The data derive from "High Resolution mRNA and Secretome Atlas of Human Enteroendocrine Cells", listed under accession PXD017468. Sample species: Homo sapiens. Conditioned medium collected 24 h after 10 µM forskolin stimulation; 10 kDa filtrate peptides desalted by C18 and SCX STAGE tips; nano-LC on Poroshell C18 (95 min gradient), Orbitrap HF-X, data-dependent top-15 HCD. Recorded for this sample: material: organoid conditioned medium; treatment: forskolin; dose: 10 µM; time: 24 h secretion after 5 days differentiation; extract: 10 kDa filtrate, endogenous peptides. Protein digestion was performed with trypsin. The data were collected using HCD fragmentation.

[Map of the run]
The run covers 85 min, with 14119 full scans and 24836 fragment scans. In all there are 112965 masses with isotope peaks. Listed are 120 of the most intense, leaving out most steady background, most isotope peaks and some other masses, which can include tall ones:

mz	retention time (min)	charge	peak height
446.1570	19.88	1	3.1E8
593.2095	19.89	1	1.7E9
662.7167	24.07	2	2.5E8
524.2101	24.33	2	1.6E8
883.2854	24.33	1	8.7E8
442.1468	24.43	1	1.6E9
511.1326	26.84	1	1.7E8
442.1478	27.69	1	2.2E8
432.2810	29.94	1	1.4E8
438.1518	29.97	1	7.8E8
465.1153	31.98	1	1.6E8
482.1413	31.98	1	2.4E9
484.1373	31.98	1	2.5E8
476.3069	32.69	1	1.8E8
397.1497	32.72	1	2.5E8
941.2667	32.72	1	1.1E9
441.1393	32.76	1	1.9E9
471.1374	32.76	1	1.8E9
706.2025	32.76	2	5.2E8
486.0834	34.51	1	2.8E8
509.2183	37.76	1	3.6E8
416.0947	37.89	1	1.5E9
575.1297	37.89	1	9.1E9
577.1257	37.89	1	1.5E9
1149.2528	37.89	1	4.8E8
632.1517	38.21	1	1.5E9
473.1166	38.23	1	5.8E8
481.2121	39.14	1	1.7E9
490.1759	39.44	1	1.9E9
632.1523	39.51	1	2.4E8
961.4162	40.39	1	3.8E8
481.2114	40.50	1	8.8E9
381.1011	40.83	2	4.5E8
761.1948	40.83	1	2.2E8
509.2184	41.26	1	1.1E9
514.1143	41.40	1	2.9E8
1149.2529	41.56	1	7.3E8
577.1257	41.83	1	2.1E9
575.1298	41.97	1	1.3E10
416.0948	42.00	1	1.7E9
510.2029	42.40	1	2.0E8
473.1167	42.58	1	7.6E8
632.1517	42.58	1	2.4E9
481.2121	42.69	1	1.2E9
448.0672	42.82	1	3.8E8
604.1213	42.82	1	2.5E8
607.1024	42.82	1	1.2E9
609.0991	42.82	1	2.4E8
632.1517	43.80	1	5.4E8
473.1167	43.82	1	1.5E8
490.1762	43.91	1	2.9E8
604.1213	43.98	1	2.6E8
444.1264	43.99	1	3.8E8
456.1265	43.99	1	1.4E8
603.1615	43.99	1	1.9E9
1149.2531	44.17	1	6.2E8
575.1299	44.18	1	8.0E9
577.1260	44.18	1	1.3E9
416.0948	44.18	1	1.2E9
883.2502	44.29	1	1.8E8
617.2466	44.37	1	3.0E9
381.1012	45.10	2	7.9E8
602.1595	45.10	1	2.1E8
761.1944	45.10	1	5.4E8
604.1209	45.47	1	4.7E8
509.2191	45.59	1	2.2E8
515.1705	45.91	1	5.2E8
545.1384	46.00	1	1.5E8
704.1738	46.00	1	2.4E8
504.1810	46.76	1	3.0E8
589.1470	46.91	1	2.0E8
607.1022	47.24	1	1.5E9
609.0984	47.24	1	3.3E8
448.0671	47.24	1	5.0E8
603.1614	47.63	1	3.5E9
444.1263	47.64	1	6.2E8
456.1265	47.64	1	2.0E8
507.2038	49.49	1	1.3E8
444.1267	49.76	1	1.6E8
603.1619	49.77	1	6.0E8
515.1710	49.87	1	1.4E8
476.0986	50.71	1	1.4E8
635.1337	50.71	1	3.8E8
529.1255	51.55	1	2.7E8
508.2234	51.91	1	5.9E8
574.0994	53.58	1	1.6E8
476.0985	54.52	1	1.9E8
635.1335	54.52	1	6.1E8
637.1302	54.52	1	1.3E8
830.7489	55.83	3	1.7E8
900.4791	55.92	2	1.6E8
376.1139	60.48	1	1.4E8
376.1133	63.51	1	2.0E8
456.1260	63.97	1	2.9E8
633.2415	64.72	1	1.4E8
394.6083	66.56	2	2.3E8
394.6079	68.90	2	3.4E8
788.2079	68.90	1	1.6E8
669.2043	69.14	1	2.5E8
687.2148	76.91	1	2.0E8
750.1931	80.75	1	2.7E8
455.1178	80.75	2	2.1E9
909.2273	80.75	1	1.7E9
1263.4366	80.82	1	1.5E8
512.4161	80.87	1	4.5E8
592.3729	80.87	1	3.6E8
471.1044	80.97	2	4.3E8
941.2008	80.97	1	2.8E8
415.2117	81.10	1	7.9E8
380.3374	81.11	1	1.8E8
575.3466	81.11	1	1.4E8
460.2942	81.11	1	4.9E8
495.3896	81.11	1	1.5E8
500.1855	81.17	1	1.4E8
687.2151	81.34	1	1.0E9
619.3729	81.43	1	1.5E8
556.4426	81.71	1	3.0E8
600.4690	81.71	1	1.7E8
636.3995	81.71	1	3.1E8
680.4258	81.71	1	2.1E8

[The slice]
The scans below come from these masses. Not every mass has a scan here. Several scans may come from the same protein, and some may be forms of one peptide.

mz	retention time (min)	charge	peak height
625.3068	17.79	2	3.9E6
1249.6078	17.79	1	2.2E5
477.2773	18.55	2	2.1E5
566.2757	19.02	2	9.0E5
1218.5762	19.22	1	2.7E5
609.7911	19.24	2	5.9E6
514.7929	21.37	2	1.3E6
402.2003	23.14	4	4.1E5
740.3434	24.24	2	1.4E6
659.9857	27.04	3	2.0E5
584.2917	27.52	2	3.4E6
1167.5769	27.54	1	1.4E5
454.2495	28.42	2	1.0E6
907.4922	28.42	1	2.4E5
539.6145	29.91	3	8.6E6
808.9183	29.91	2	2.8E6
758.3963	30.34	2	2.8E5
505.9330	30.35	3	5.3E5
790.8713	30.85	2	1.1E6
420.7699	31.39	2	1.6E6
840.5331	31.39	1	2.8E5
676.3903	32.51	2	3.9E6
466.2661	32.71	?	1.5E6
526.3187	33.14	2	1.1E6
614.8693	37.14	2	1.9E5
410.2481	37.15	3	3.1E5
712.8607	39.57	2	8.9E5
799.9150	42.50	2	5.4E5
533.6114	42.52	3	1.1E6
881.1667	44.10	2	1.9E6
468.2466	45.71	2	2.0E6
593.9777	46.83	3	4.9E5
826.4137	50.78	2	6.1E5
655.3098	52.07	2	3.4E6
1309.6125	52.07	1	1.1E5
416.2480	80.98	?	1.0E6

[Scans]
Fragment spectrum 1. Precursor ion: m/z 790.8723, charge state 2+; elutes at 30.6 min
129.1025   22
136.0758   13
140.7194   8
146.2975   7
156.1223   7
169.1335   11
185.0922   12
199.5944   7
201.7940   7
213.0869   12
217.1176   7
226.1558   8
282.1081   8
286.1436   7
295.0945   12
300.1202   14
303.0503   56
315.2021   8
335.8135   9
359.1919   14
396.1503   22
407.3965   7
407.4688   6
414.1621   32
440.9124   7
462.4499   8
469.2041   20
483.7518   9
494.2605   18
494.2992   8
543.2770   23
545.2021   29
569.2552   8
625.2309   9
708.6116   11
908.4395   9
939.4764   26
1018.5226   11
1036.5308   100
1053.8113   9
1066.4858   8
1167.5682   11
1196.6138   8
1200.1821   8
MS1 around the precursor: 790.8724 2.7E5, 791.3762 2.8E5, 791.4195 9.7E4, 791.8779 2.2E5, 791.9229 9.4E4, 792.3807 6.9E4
Labelled peaks:
359.1919	y3
543.2770	y5
939.4764	y9
1036.5308	y10
1167.5682	y11
213.0869	b2
300.1202	b3
414.1621	b4
545.2021	b5
129.1025	y1-H2O
1018.5226	y10-H2O
282.1081	b3-H2O
396.1503	b4-H2O
625.2309	b6-NH3
185.0922	a2
494.2605	int(PPGIE)
Top candidate: DPSNMPPGIEPSPDK (99%)

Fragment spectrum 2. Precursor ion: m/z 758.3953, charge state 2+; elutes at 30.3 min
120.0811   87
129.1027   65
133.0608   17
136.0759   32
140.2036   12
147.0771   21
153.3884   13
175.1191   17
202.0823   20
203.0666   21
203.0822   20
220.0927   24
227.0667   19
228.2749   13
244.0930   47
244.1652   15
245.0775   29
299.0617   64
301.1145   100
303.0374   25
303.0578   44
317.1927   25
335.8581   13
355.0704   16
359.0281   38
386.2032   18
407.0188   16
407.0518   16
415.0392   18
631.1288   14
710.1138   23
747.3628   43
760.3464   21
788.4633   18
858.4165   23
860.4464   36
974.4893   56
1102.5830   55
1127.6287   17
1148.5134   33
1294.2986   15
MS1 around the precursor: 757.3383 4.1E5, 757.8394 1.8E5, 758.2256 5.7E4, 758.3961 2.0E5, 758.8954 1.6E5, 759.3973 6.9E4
Labelled peaks:
175.1191	y1
317.1927	y3
747.3628	y7
860.4464	y8
974.4893	y9
1102.5830	y10
244.0930	b2
301.1145	b3
227.0667	b2-NH3
Top candidate: DQGIKNLSVEDAAR (99%)

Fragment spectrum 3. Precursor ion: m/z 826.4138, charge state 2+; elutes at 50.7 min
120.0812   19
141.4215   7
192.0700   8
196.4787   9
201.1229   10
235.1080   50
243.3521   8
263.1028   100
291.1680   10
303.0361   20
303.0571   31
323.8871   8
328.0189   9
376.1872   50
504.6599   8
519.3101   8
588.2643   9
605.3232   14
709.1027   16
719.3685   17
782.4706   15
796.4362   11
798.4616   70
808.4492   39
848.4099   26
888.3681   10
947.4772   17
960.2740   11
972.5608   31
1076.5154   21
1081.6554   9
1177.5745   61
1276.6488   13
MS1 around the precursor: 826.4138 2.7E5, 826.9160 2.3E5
Labelled peaks:
291.1680	y3
605.3232	y7
719.3685	y8
848.4099	y9
947.4772	y10
1076.5154	y11
1177.5745	y12
1276.6488	y13
263.1028	b2
376.1872	b3
235.1080	a2
201.1229	int(VT)
120.0812	Imm-F
Top candidate: DFLVTEVENGGSLGSK (99%)

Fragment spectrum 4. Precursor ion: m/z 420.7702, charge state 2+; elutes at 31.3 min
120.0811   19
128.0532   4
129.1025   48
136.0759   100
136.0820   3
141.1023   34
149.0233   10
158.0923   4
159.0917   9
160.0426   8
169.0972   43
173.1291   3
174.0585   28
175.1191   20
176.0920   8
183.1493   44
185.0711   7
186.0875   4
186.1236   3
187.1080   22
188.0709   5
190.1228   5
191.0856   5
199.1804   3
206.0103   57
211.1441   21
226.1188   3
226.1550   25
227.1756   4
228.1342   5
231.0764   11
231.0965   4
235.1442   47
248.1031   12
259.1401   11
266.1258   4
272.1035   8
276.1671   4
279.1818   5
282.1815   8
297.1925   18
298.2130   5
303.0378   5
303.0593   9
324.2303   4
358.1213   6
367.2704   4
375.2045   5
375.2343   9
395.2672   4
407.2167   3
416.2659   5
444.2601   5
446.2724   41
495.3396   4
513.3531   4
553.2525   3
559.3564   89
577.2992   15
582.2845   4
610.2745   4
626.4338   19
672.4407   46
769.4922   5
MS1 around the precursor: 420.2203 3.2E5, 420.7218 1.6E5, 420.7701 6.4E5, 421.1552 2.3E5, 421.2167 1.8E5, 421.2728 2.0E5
Labelled peaks:
175.1191	y1
276.1671	y2
375.2343	y3
446.2724	y4
559.3564	y5
672.4407	y6
769.4922	y7
169.0972	b2
282.1815	b3
395.2672	b4
158.0923	y1-NH3
259.1401	y2-NH3
141.1023	a2
367.2704	a4
298.2130	int(IIA)
324.2303	int(PII)
Top candidate: APIIAVTR (99%)

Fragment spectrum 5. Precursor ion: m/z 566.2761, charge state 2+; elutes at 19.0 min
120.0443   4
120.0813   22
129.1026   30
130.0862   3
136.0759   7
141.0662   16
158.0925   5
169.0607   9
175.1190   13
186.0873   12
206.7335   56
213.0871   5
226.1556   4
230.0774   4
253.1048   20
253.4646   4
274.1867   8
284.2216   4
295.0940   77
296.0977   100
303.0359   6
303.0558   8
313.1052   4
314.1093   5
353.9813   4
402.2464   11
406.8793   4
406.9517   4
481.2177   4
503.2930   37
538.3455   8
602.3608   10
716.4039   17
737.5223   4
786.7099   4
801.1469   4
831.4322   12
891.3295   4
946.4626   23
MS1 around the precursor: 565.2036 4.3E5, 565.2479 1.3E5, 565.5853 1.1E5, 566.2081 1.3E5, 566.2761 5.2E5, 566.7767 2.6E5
Labelled peaks:
175.1190	y1
274.1867	y2
402.2464	y3
503.2930	y4
602.3608	y5
716.4039	y6
831.4322	y7
946.4626	y8
186.0873	b2
169.0607	b2-NH3
158.0925	a2
Top candidate: ANDDNVTQVR (99%)

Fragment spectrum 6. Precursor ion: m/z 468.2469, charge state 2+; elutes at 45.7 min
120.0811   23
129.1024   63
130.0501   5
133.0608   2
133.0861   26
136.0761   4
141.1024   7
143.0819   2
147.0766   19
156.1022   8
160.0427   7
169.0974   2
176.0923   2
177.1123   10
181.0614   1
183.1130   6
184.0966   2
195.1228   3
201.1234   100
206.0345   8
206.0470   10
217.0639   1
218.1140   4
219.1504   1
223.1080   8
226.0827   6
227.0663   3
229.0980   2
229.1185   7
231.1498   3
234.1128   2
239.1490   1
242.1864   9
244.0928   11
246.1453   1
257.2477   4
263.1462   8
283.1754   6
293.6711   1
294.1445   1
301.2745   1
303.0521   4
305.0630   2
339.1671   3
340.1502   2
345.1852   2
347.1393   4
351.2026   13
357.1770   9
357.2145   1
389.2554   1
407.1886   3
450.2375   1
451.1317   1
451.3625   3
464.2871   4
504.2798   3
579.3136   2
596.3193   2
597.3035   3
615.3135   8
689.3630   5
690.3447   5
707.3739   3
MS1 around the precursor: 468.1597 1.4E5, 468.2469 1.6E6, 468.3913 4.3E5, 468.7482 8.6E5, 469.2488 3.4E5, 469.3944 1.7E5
Labelled peaks:
223.1080	y2
351.2026	y3
464.2871	y4
579.3136	y5
707.3739	y6
229.1185	b2
357.1770	b3
689.3630	y6-H2O
690.3447	y6-NH3
345.1852	y6-H2O^2+
339.1671	b3-H2O
340.1502	b3-NH3
201.1234	a2
357.2145	int(DLK)
389.2554	int(LKF)
504.2798	int(DLKF)
120.0811	Imm-F
Top candidate: DIQDLKFG (98%)

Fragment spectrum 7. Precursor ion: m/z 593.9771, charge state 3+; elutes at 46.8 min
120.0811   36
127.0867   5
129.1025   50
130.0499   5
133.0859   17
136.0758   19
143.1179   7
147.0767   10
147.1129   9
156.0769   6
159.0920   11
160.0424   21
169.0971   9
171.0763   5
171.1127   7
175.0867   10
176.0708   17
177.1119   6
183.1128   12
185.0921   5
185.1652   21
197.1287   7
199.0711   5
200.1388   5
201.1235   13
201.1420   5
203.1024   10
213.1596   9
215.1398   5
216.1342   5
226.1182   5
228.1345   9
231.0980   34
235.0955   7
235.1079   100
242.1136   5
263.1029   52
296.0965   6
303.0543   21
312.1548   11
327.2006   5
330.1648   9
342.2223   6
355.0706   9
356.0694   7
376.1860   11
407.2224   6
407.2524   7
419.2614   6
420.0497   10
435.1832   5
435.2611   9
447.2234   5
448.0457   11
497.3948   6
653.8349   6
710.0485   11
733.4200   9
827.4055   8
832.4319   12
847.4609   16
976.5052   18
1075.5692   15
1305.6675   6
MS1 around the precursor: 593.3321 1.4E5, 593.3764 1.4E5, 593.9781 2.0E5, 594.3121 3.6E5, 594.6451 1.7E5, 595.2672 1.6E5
Relative to scan 3, the neutral mass is about 128.10 Da heavier. Shared peaks include scan 3's b2 and b3. Moved by the same mass: scan 3's y3 to 419.2614 (y4 here), y7 to 733.4200 (y8 here), y8 to 847.4609 (y9 here), y9 to 976.5052 (y10 here), y10 to 1075.5692 (y11 here).
Labelled peaks:
147.1129	y1
419.2614	y4
733.4200	y8
847.4609	y9
976.5052	y10
1075.5692	y11
1305.6675	y13
263.1029	b2
376.1860	b3
129.1025	y1-H2O
235.1079	a2
312.1548	int(VTE-H2O)
330.1648	int(VTE)
120.0811	Imm-F
Top candidate: DFLVTEVENGGSLGSKK (99%)

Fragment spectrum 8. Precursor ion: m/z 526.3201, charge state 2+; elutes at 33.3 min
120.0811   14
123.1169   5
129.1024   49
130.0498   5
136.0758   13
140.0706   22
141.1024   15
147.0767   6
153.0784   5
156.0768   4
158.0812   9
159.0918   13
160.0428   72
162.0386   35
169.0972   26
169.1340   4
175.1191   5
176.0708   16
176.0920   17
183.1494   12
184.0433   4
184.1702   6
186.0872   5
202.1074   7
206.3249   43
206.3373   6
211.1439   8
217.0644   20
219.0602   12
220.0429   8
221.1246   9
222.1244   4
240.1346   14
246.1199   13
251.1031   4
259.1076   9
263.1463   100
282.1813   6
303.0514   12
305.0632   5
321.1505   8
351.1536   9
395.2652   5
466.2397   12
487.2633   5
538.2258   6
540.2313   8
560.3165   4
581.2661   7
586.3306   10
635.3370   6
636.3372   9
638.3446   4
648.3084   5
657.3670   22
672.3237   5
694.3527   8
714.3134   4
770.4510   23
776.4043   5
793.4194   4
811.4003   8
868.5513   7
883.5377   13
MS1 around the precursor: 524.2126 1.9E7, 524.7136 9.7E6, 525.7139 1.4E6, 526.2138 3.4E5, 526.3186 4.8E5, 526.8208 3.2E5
Relative to scan 4, this peptide measures about 211.10 Da heavier. The peaks in common include that scan's b2, b3 and b4. Moved by the same mass: scan 4's y2 to 487.2633 (y4 here), y3 to 586.3306 (y5 here), y4 to 657.3670 (y6 here), y5 to 770.4510 (y7 here), y6 to 883.5377 (y8 here).
Labelled peaks:
487.2633	y4
586.3306	y5
657.3670	y6
770.4510	y7
883.5377	y8
169.0972	b2
282.1813	b3
395.2652	b4
141.1024	a2
Top candidate: APIIAVTRNP (85%)

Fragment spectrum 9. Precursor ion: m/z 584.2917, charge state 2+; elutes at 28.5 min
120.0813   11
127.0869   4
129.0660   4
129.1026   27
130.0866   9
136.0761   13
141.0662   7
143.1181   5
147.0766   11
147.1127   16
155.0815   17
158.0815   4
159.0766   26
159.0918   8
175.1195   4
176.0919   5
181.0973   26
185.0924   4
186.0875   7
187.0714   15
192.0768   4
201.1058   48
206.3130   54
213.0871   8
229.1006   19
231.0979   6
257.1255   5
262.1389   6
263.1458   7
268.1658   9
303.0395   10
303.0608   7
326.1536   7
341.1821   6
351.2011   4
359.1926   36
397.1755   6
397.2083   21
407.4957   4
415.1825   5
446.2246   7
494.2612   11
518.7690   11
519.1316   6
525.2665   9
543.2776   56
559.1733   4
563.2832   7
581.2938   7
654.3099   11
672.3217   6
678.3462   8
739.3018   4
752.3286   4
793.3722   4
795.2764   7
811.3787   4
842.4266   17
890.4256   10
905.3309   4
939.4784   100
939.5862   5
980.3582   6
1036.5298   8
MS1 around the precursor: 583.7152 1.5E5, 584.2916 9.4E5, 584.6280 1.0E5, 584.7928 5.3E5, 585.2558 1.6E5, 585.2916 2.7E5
Against scan 1, the neutral mass is about 413.16 Da lighter. The peaks in common include that scan's y3, y5, y9 and y10.
Labelled peaks:
147.1127	y1
262.1389	y2
359.1926	y3
446.2246	y4
543.2776	y5
672.3217	y6
842.4266	y8
939.4784	y9
1036.5298	y10
518.7690	y10^2+
229.1006	b2
326.1536	b3
129.1026	y1-H2O
130.0866	y1-NH3
341.1821	y3-H2O
525.2665	y5-H2O
654.3099	y6-H2O
201.1058	a2
127.0869	int(PG-CO)
155.0815	int(PG)
185.0924	int(PS)
213.0871	int(PD)
268.1658	int(PGI)
397.2083	int(PGIE)
494.2612	int(PPGIE)
581.2938	int(PGIEPS)
Top candidate: MPPGIEPSPDK (99%)

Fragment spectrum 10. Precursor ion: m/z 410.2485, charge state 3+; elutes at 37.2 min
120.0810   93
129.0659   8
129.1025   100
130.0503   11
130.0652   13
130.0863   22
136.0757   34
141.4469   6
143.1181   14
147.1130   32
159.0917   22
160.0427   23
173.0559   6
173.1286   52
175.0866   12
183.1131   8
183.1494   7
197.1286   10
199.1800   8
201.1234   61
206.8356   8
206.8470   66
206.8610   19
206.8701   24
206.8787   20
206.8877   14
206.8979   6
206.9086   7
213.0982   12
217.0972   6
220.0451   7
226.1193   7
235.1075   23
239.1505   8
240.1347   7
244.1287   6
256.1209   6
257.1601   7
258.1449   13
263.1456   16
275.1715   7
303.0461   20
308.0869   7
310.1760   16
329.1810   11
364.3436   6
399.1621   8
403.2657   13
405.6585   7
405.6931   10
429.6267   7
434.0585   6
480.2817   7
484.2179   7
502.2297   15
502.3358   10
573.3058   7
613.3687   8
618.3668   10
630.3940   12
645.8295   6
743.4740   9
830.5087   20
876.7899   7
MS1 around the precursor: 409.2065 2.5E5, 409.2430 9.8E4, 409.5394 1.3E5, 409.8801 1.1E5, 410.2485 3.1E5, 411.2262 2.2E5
Labelled peaks:
147.1130	y1
275.1715	y2
403.2657	y3
502.3358	y4
630.3940	y5
743.4740	y6
830.5087	y7
173.0559	b2
129.1025	y1-H2O
130.0863	y1-NH3
257.1601	y2-H2O
613.3687	y5-NH3
258.1449	a3
Top candidate: DGLISLQVKQK (90%)

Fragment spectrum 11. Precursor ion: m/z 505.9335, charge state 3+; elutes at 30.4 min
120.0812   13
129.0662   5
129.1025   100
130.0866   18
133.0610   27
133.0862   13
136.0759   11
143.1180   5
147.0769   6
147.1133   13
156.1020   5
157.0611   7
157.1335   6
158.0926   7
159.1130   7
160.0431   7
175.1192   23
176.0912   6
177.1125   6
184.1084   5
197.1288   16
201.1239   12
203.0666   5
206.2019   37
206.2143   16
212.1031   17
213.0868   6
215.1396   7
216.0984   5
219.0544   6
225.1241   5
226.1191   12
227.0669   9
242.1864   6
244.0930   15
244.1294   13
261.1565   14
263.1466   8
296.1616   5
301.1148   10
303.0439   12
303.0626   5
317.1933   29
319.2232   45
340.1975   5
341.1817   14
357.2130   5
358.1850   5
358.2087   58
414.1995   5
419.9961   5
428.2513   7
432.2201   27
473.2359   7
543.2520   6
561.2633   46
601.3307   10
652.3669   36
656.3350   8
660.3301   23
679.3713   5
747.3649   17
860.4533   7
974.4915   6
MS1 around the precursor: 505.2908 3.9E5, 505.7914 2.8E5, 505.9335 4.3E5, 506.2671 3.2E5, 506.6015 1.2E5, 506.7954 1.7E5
Same neutral mass as scan 2, in a different charge state and at about the same time. Recurring here: scan 2's b2, b3, y1, y3, y7, y8 and y9.
Labelled peaks:
175.1192	y1
317.1933	y3
432.2201	y4
561.2633	y5
660.3301	y6
747.3649	y7
860.4533	y8
974.4915	y9
244.0930	b2
301.1148	b3
414.1995	b4
656.3350	b6
158.0926	y1-NH3
543.2520	y5-H2O
227.0669	b2-NH3
216.0984	a2
Top candidate: DQGIKNLSVEDAAR (99%)

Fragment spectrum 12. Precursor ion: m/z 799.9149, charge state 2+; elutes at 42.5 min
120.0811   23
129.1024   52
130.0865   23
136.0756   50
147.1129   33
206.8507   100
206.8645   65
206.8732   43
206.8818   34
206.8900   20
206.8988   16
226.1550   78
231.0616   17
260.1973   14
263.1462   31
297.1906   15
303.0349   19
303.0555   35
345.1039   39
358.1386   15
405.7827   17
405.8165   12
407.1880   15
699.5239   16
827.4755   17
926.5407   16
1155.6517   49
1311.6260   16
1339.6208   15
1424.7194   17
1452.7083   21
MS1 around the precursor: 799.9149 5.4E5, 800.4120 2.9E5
Labelled peaks:
147.1129	y1
260.1973	y2
827.4755	y6
926.5407	y7
1155.6517	y9
231.0616	b2
345.1039	b3
1339.6208	b11
1452.7083	b12
129.1024	y1-H2O
130.0865	y1-NH3
1311.6260	a11
1424.7194	a12
120.0811	Imm-F
136.0756	Imm-Y
Top candidate: DDNVTQVRTFYLK (99%)

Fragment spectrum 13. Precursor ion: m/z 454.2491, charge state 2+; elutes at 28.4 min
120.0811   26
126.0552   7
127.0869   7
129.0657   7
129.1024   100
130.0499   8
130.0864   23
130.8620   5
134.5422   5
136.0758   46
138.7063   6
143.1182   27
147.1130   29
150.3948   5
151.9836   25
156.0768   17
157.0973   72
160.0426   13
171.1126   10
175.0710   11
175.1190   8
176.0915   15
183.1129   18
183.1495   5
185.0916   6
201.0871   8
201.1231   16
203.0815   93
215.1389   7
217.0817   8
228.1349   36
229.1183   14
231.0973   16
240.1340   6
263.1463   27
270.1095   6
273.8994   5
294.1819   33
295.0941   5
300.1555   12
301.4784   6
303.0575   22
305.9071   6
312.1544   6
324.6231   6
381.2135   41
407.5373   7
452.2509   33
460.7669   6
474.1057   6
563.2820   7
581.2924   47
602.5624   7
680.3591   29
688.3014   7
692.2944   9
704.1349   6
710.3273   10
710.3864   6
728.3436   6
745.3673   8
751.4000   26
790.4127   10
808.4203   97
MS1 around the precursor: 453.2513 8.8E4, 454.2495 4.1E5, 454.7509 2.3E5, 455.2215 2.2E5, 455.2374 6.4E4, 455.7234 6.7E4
Labelled peaks:
147.1130	y1
294.1819	y2
381.2135	y3
452.2509	y4
581.2924	y5
680.3591	y6
751.4000	y7
808.4203	y8
157.0973	b2
228.1349	b3
130.0864	y1-NH3
563.2820	y5-H2O
790.4127	y8-H2O
129.1024	a2
129.0657	int(GA)
143.1182	int(AV-CO)
171.1126	int(AV)
201.0871	int(EA)
201.1231	int(VE-CO)
229.1183	int(VE)
300.1555	int(AVE)
120.0811	Imm-F
Top candidate: VGAVEASFK (99%)

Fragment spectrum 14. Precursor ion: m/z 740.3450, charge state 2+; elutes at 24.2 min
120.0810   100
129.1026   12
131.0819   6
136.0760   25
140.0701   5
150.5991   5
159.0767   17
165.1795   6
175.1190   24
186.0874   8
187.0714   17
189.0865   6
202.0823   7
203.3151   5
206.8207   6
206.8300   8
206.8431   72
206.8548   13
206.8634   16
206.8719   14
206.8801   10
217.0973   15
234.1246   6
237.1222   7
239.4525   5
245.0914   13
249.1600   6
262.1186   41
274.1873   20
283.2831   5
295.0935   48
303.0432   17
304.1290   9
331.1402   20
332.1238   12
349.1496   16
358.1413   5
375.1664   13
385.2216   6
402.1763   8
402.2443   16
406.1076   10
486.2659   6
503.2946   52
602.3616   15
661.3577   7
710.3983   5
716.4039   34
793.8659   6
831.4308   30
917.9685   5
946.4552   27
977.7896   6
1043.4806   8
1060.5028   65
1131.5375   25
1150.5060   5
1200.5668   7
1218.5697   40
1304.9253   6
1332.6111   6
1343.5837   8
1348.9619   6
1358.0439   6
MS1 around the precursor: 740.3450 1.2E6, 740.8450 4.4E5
Compared with scan 5, the neutral mass is about 348.14 Da heavier. The peaks in common include that scan's y1, y2, y3, y4, y5, y6, y7 and y8.
Labelled peaks:
175.1190	y1
274.1873	y2
402.2443	y3
503.2946	y4
602.3616	y5
716.4039	y6
831.4308	y7
946.4552	y8
1060.5028	y9
1131.5375	y10
1218.5697	y11
1332.6111	y12
262.1186	b2
349.1496	b3
385.2216	y3-NH3
486.2659	y4-NH3
1043.4806	y9-NH3
1200.5668	y11-H2O
245.0914	b2-NH3
331.1402	b3-H2O
332.1238	b3-NH3
402.1763	b4-H2O
234.1246	a2
131.0819	int(SA-CO)
159.0767	int(SA)
186.0874	int(AN)
202.0823	int(NS)
120.0810	Imm-F
Top candidate: FNSANDDNVTQVR (99%)

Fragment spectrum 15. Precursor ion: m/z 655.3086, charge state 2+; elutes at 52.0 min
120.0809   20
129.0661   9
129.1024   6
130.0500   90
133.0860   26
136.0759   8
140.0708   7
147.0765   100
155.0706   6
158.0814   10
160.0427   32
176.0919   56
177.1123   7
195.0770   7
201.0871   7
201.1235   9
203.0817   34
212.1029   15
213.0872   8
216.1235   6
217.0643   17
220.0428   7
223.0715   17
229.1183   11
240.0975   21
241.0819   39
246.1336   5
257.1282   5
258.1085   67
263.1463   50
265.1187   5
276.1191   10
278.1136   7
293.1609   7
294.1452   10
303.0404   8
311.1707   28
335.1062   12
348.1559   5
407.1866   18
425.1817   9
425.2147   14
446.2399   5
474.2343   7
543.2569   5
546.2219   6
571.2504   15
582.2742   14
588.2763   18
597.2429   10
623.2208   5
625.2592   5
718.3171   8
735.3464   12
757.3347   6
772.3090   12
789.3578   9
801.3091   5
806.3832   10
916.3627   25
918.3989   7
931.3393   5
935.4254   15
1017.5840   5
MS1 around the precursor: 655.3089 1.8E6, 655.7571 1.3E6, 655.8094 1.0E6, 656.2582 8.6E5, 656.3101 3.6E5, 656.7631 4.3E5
Labelled peaks:
147.0765	y1
276.1191	y2
212.1029	b2
311.1707	b3
425.2147	b4
588.2763	b5
735.3464	b6
806.3832	b7
935.4254	b8
129.0661	y1-H2O
130.0500	y1-NH3
258.1085	y2-H2O
195.0770	b2-NH3
293.1609	b3-H2O
294.1452	b3-NH3
571.2504	b5-NH3
718.3171	b6-NH3
789.3578	b7-NH3
918.3989	b8-NH3
201.0871	int(AE)
201.1235	int(EV-CO)
229.1183	int(EV)
278.1136	int(NY)
348.1559	int(FAE)
425.1817	int(NYF)
474.2343	int(PVNY)
120.0809	Imm-F
136.0759	Imm-Y
Top candidate: NPVNYFAEVEQ (99%)

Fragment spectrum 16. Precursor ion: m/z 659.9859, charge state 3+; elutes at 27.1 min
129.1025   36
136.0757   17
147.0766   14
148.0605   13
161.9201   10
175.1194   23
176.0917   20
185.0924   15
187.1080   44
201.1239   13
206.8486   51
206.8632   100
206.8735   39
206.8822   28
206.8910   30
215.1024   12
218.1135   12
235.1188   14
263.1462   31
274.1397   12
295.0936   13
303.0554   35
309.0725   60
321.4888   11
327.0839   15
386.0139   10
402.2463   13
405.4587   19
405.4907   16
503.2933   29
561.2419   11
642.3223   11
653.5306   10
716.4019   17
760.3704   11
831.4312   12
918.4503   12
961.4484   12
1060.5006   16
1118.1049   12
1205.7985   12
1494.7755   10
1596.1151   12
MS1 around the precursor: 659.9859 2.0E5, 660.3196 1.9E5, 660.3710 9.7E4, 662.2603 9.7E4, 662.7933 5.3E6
Compared with scan 14, this peptide measures about 498.26 Da heavier. The peaks in common include scan 14's y1, y3, y4, y6, y7 and y9. Shifted by that mass: that scan's b2 to 760.3704 (b6 here).
Labelled peaks:
175.1194	y1
402.2463	y3
503.2933	y4
716.4019	y6
831.4312	y7
1060.5006	y9
215.1024	b2
760.3704	b6
918.4503	b8
187.1080	a2
Top candidate: DVQRFNSANDDNVTQVR (99%)

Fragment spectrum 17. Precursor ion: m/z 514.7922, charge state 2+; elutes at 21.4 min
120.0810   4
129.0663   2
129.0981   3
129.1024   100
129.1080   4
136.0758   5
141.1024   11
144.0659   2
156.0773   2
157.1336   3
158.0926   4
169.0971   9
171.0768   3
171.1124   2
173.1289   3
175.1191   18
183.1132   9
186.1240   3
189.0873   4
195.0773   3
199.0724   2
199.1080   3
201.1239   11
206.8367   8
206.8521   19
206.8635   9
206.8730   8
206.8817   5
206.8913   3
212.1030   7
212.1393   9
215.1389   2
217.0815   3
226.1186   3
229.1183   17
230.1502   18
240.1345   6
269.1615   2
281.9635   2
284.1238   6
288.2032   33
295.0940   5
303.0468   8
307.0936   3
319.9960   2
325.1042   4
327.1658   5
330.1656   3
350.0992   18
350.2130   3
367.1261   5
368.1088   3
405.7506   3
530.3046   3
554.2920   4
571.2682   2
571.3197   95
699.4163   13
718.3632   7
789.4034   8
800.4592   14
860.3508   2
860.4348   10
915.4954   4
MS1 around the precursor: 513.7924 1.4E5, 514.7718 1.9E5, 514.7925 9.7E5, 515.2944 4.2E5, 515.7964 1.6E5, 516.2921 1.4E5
Labelled peaks:
175.1191	y1
288.2032	y2
571.3197	y5
699.4163	y6
350.2130	y6^2+
800.4592	y7
915.4954	y8
229.1183	b2
330.1656	b3
158.0926	y1-NH3
554.2920	y5-NH3
201.1239	a2
284.1238	int(GPE)
Top candidate: LDTKGPEIR (99%)

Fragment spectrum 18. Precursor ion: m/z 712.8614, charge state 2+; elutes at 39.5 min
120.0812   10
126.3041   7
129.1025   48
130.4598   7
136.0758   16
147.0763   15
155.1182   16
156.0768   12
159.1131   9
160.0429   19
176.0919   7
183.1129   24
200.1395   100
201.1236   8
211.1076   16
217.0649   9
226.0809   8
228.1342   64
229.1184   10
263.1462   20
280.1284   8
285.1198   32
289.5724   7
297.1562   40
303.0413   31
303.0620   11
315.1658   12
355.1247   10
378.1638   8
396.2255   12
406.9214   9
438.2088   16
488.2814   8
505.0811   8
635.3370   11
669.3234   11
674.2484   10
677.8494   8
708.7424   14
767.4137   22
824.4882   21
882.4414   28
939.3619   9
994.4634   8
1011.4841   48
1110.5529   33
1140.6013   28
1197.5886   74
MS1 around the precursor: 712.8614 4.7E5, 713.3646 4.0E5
Labelled peaks:
285.1198	y2
767.4137	y7
882.4414	y8
1011.4841	y9
1110.5529	y10
1197.5886	y11
228.1342	b2
315.1658	b3
1140.6013	b11
994.4634	y9-NH3
211.1076	b2-NH3
297.1562	b3-H2O
396.2255	b4-H2O
200.1395	a2
183.1129	int(LS-H2O)
201.1236	int(LS)
229.1184	int(VE)
Top candidate: NLSVEDAARLAHE (99%)

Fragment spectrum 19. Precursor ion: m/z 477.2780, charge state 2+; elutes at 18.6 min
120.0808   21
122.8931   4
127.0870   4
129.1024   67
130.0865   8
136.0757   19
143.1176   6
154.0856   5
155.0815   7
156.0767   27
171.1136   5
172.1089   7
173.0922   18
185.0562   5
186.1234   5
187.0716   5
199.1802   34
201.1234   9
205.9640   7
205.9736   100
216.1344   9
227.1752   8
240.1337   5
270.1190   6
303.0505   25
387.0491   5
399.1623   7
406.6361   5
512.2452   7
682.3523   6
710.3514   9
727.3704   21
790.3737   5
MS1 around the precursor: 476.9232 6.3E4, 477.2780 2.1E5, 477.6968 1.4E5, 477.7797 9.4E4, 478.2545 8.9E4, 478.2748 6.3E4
Labelled peaks:
156.0767	y1
270.1190	y2
399.1623	y3
512.2452	y4
727.3704	y6
227.1752	b2
710.3514	y6-NH3
199.1802	a2
Top candidate: IISKIENH (99%)

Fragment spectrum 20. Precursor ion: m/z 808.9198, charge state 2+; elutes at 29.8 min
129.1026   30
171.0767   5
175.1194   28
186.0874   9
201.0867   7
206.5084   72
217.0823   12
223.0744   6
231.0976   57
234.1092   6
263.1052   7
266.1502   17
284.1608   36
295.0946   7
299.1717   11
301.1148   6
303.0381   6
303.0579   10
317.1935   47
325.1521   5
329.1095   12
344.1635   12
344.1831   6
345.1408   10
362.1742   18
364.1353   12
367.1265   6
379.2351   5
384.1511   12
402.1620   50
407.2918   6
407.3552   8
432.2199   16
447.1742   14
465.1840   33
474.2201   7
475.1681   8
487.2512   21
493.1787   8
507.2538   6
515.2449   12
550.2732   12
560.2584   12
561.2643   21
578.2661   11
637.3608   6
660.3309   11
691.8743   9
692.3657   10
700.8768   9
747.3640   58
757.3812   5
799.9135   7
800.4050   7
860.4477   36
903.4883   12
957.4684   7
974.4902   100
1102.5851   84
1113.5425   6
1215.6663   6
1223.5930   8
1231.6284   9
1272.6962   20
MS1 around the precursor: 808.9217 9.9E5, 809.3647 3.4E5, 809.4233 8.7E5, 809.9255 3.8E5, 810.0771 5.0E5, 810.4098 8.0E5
Against scan 11, the neutral mass is about 101.05 Da heavier. Recurring here: scan 11's y1, y3, y4, y5, y6, y7, y8 and y9. Shifted by that mass: scan 11's b2 to 345.1408 (b3 here), b3 to 402.1620 (b4 here), b4 to 515.2449 (b5 here), b6 to 757.3812 (b7 here).
Labelled peaks:
175.1194	y1
317.1935	y3
432.2199	y4
561.2643	y5
660.3309	y6
747.3640	y7
860.4477	y8
974.4902	y9
1102.5851	y10
1215.6663	y11
1272.6962	y12
700.8768	y13^2+
217.0823	b2
345.1408	b3
402.1620	b4
515.2449	b5
757.3812	b7
957.4684	y9-NH3
691.8743	y13-H2O^2+
692.3657	y13-NH3^2+
384.1511	b4-H2O
487.2512	a5
799.9135	prec-H2O^2+
800.4050	prec-NH3^2+
186.0874	int(QG)
299.1717	int(QGI)
301.1148	int(DQG)
Top candidate: TDQGIKNLSVEDAAR (99%)

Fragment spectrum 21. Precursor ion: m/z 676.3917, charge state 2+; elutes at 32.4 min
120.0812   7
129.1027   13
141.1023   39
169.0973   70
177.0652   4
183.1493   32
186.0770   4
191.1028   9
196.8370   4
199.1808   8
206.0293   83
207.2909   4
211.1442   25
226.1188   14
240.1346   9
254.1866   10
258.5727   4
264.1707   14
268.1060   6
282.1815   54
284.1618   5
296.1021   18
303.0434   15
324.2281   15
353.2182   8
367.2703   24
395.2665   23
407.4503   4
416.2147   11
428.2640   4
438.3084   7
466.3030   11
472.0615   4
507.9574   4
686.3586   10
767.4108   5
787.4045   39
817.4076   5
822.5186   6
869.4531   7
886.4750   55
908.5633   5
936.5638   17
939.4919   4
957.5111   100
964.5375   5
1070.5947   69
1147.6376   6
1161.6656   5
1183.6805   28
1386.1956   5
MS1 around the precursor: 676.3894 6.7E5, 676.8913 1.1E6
Relative to scan 8, this peptide measures about 300.14 Da heavier. Recurring here: that scan's b2, b3 and b4. Shifted by that mass: that scan's y4 to 787.4045 (y7 here), y5 to 886.4750 (y8 here), y6 to 957.5111 (y9 here), y7 to 1070.5947 (y10 here), y8 to 1183.6805 (y11 here).
Labelled peaks:
191.1028	y2
416.2147	y4
686.3586	y6
787.4045	y7
886.4750	y8
957.5111	y9
1070.5947	y10
1183.6805	y11
169.0973	b2
282.1815	b3
395.2665	b4
466.3030	b5
822.5186	b8
936.5638	b9
1161.6656	b11
869.4531	y8-NH3
264.1707	b3-H2O
141.1023	a2
254.1866	a3
367.2703	a4
438.3084	a5
908.5633	a9
183.1493	int(PI-CO)
211.1442	int(PI)
226.1188	int(PQ)
324.2281	int(PII)
428.2640	int(AVTR)
Top candidate: APIIAVTRNPQTA (99%)

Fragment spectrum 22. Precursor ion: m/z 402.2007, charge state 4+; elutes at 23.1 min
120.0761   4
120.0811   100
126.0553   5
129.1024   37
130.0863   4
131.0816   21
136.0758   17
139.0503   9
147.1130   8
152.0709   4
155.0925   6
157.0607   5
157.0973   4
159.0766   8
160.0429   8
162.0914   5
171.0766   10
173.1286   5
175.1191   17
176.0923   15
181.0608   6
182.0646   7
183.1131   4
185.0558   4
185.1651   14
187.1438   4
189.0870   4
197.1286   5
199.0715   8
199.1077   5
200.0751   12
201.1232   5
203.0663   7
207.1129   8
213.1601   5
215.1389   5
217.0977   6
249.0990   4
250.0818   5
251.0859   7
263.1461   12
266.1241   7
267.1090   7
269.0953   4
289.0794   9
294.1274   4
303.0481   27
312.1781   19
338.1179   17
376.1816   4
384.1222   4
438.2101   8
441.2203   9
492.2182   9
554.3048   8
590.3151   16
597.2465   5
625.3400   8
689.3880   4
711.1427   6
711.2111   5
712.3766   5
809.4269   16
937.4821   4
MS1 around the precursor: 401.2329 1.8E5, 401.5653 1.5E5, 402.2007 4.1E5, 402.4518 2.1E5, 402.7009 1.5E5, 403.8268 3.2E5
Labelled peaks:
175.1191	y1
312.1781	y2
441.2203	y3
554.3048	y4
625.3400	y5
712.3766	y6
809.4269	y7
937.4821	y8
217.0977	b2-H2O
207.1129	a2
492.2182	int(PEHQ)
120.0811	Imm-F
Top candidate: FSAPEHQPSALEHR (99%)

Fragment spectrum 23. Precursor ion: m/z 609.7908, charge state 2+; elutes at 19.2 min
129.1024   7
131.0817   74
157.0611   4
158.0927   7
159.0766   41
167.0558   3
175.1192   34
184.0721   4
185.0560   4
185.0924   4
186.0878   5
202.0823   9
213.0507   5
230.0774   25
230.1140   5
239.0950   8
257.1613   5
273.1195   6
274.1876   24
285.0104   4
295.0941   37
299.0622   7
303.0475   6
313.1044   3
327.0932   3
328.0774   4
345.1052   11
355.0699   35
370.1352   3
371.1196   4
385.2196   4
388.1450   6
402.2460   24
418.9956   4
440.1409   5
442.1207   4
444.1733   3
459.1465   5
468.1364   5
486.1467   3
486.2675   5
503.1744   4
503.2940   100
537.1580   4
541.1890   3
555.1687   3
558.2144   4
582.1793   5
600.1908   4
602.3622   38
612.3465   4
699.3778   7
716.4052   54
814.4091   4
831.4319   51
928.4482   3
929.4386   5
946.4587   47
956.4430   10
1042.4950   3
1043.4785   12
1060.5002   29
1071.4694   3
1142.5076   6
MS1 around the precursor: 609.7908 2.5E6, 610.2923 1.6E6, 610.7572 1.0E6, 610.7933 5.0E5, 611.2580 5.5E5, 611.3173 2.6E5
Against scan 5, the neutral mass is about 87.03 Da heavier. Shared peaks include that scan's y1, y2, y3, y4, y5, y6, y7 and y8. Shifted by that mass: that scan's b2 to 273.1195 (b3 here).
Labelled peaks:
175.1192	y1
274.1876	y2
402.2460	y3
503.2940	y4
602.3622	y5
716.4052	y6
831.4319	y7
946.4587	y8
1060.5002	y9
159.0766	b2
273.1195	b3
388.1450	b4
503.1744	b5
158.0927	y1-NH3
257.1613	y2-NH3
385.2196	y3-NH3
486.2675	y4-NH3
699.3778	y6-NH3
814.4091	y7-NH3
928.4482	y8-H2O
929.4386	y8-NH3
1042.4950	y9-H2O
1043.4785	y9-NH3
370.1352	b4-H2O
371.1196	b4-NH3
486.1467	b5-NH3
600.1908	b6-NH3
131.0817	a2
186.0878	int(AN)
202.0823	int(ND-CO)
230.0774	int(ND)
230.1140	int(TQ)
345.1052	int(NDD)
444.1733	int(DDNV)
459.1465	int(NDDN)
Top candidate: SANDDNVTQVR (99%)

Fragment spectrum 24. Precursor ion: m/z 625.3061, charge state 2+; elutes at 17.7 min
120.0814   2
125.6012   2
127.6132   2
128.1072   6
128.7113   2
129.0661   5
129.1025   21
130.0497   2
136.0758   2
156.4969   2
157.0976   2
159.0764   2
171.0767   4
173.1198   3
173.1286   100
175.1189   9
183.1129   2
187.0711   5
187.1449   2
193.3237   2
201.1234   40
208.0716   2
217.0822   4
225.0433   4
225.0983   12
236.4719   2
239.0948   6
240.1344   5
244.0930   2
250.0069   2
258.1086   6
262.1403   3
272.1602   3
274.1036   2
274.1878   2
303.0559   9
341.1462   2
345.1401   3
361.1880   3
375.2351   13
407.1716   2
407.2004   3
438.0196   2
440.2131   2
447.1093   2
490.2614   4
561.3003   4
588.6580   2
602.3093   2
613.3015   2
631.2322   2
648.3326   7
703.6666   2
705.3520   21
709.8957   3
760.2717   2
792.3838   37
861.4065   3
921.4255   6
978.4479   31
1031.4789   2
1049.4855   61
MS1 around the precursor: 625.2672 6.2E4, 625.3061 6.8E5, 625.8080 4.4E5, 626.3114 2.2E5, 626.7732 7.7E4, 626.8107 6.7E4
Labelled peaks:
175.1189	y1
274.1878	y2
375.2351	y3
490.2614	y4
561.3003	y5
648.3326	y6
705.3520	y7
792.3838	y8
921.4255	y9
978.4479	y10
1049.4855	y11
201.1234	b2
272.1602	b3
1031.4789	y11-H2O
183.1129	b2-H2O
440.2131	b5-H2O
173.1286	a2
129.0661	int(AG)
159.0764	int(SA)
187.0711	int(GE)
217.0822	int(ES)
258.1086	int(AGE)
274.1036	int(GES)
345.1401	int(AGES)
Top candidate: TVAGESGSADTVR (99%)

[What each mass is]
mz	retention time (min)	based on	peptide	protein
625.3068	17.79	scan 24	TVAGESGSADTVR	CAT of Bos taurus, a contaminant
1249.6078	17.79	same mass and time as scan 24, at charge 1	TVAGESGSADTVR	CAT of Bos taurus, a contaminant
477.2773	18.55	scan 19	IISKIENH	PKM (or a close relative)
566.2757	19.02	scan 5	ANDDNVTQVR	CAT of Bos taurus, a contaminant
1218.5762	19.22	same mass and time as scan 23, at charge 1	SANDDNVTQVR	CAT of Bos taurus, a contaminant
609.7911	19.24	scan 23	SANDDNVTQVR	CAT of Bos taurus, a contaminant
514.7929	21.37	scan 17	LDTKGPEIR	PKM (or a close relative)
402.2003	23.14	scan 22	FSAPEHQPSALEHR	CAT of Bos taurus, a contaminant
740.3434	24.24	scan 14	FNSANDDNVTQVR	CAT of Bos taurus, a contaminant
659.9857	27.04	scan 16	DVQRFNSANDDNVTQVR	CAT of Bos taurus, a contaminant
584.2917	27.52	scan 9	MPPGIEPSPDK	CAT of Bos taurus, a contaminant
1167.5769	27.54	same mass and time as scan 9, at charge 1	MPPGIEPSPDK	CAT of Bos taurus, a contaminant
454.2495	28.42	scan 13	VGAVEASFK	PKM
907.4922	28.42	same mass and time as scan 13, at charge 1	VGAVEASFK	PKM
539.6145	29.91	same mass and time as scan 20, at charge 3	TDQGIKNLSVEDAAR	CAT of Bos taurus, a contaminant
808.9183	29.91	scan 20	TDQGIKNLSVEDAAR	CAT of Bos taurus, a contaminant
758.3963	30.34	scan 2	DQGIKNLSVEDAAR	CAT of Bos taurus, a contaminant
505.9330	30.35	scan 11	DQGIKNLSVEDAAR	CAT of Bos taurus, a contaminant
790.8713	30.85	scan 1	DPSNMPPGIEPSPDK	CAT of Bos taurus, a contaminant
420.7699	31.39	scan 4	APIIAVTR	PKM
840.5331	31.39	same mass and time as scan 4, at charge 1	APIIAVTR	PKM
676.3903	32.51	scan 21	APIIAVTRNPQTA	PKM
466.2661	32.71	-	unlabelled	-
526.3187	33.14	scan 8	APIIAVTRNP	PKM
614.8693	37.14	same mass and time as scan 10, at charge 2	DGLISLQVKQK	PKM
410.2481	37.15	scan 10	DGLISLQVKQK	PKM
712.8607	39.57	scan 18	NLSVEDAARLAHE	CAT of Bos taurus, a contaminant
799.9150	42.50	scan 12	DDNVTQVRTFYLK	CAT of Bos taurus, a contaminant
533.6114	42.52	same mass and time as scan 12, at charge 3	DDNVTQVRTFYLK	CAT of Bos taurus, a contaminant
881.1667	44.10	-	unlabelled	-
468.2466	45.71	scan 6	DIQDLKFG	PKM
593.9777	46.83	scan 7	DFLVTEVENGGSLGSKK	PKM
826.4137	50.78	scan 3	DFLVTEVENGGSLGSK	PKM
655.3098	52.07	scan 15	NPVNYFAEVEQ	CAT of Bos taurus, a contaminant
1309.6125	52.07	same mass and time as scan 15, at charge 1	NPVNYFAEVEQ	CAT of Bos taurus, a contaminant
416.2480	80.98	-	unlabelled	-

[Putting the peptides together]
- Scans 1, 2, 5, 9, 11, 12, 14, 15, 16, 18, 20, 22, 23 and 24: 13 peptides of Catalase (CAT, P00432, Bos taurus), a common contaminant. These scans cover residues 115-127, 238-256, 321-331, 335-349, 409-422 and 428-449 of its 527 residues.
- Scans 3, 4, 6, 7, 8, 10, 13, 17, 19 and 21: 10 peptides of Pyruvate kinase PKM (PKM, P14618). These scans cover residues 112-120, 178-188, 191-207, 225-232, 267-274, 414-422 and 448-460 of its 531 residues. 2 of the peptides could also come from a close relative.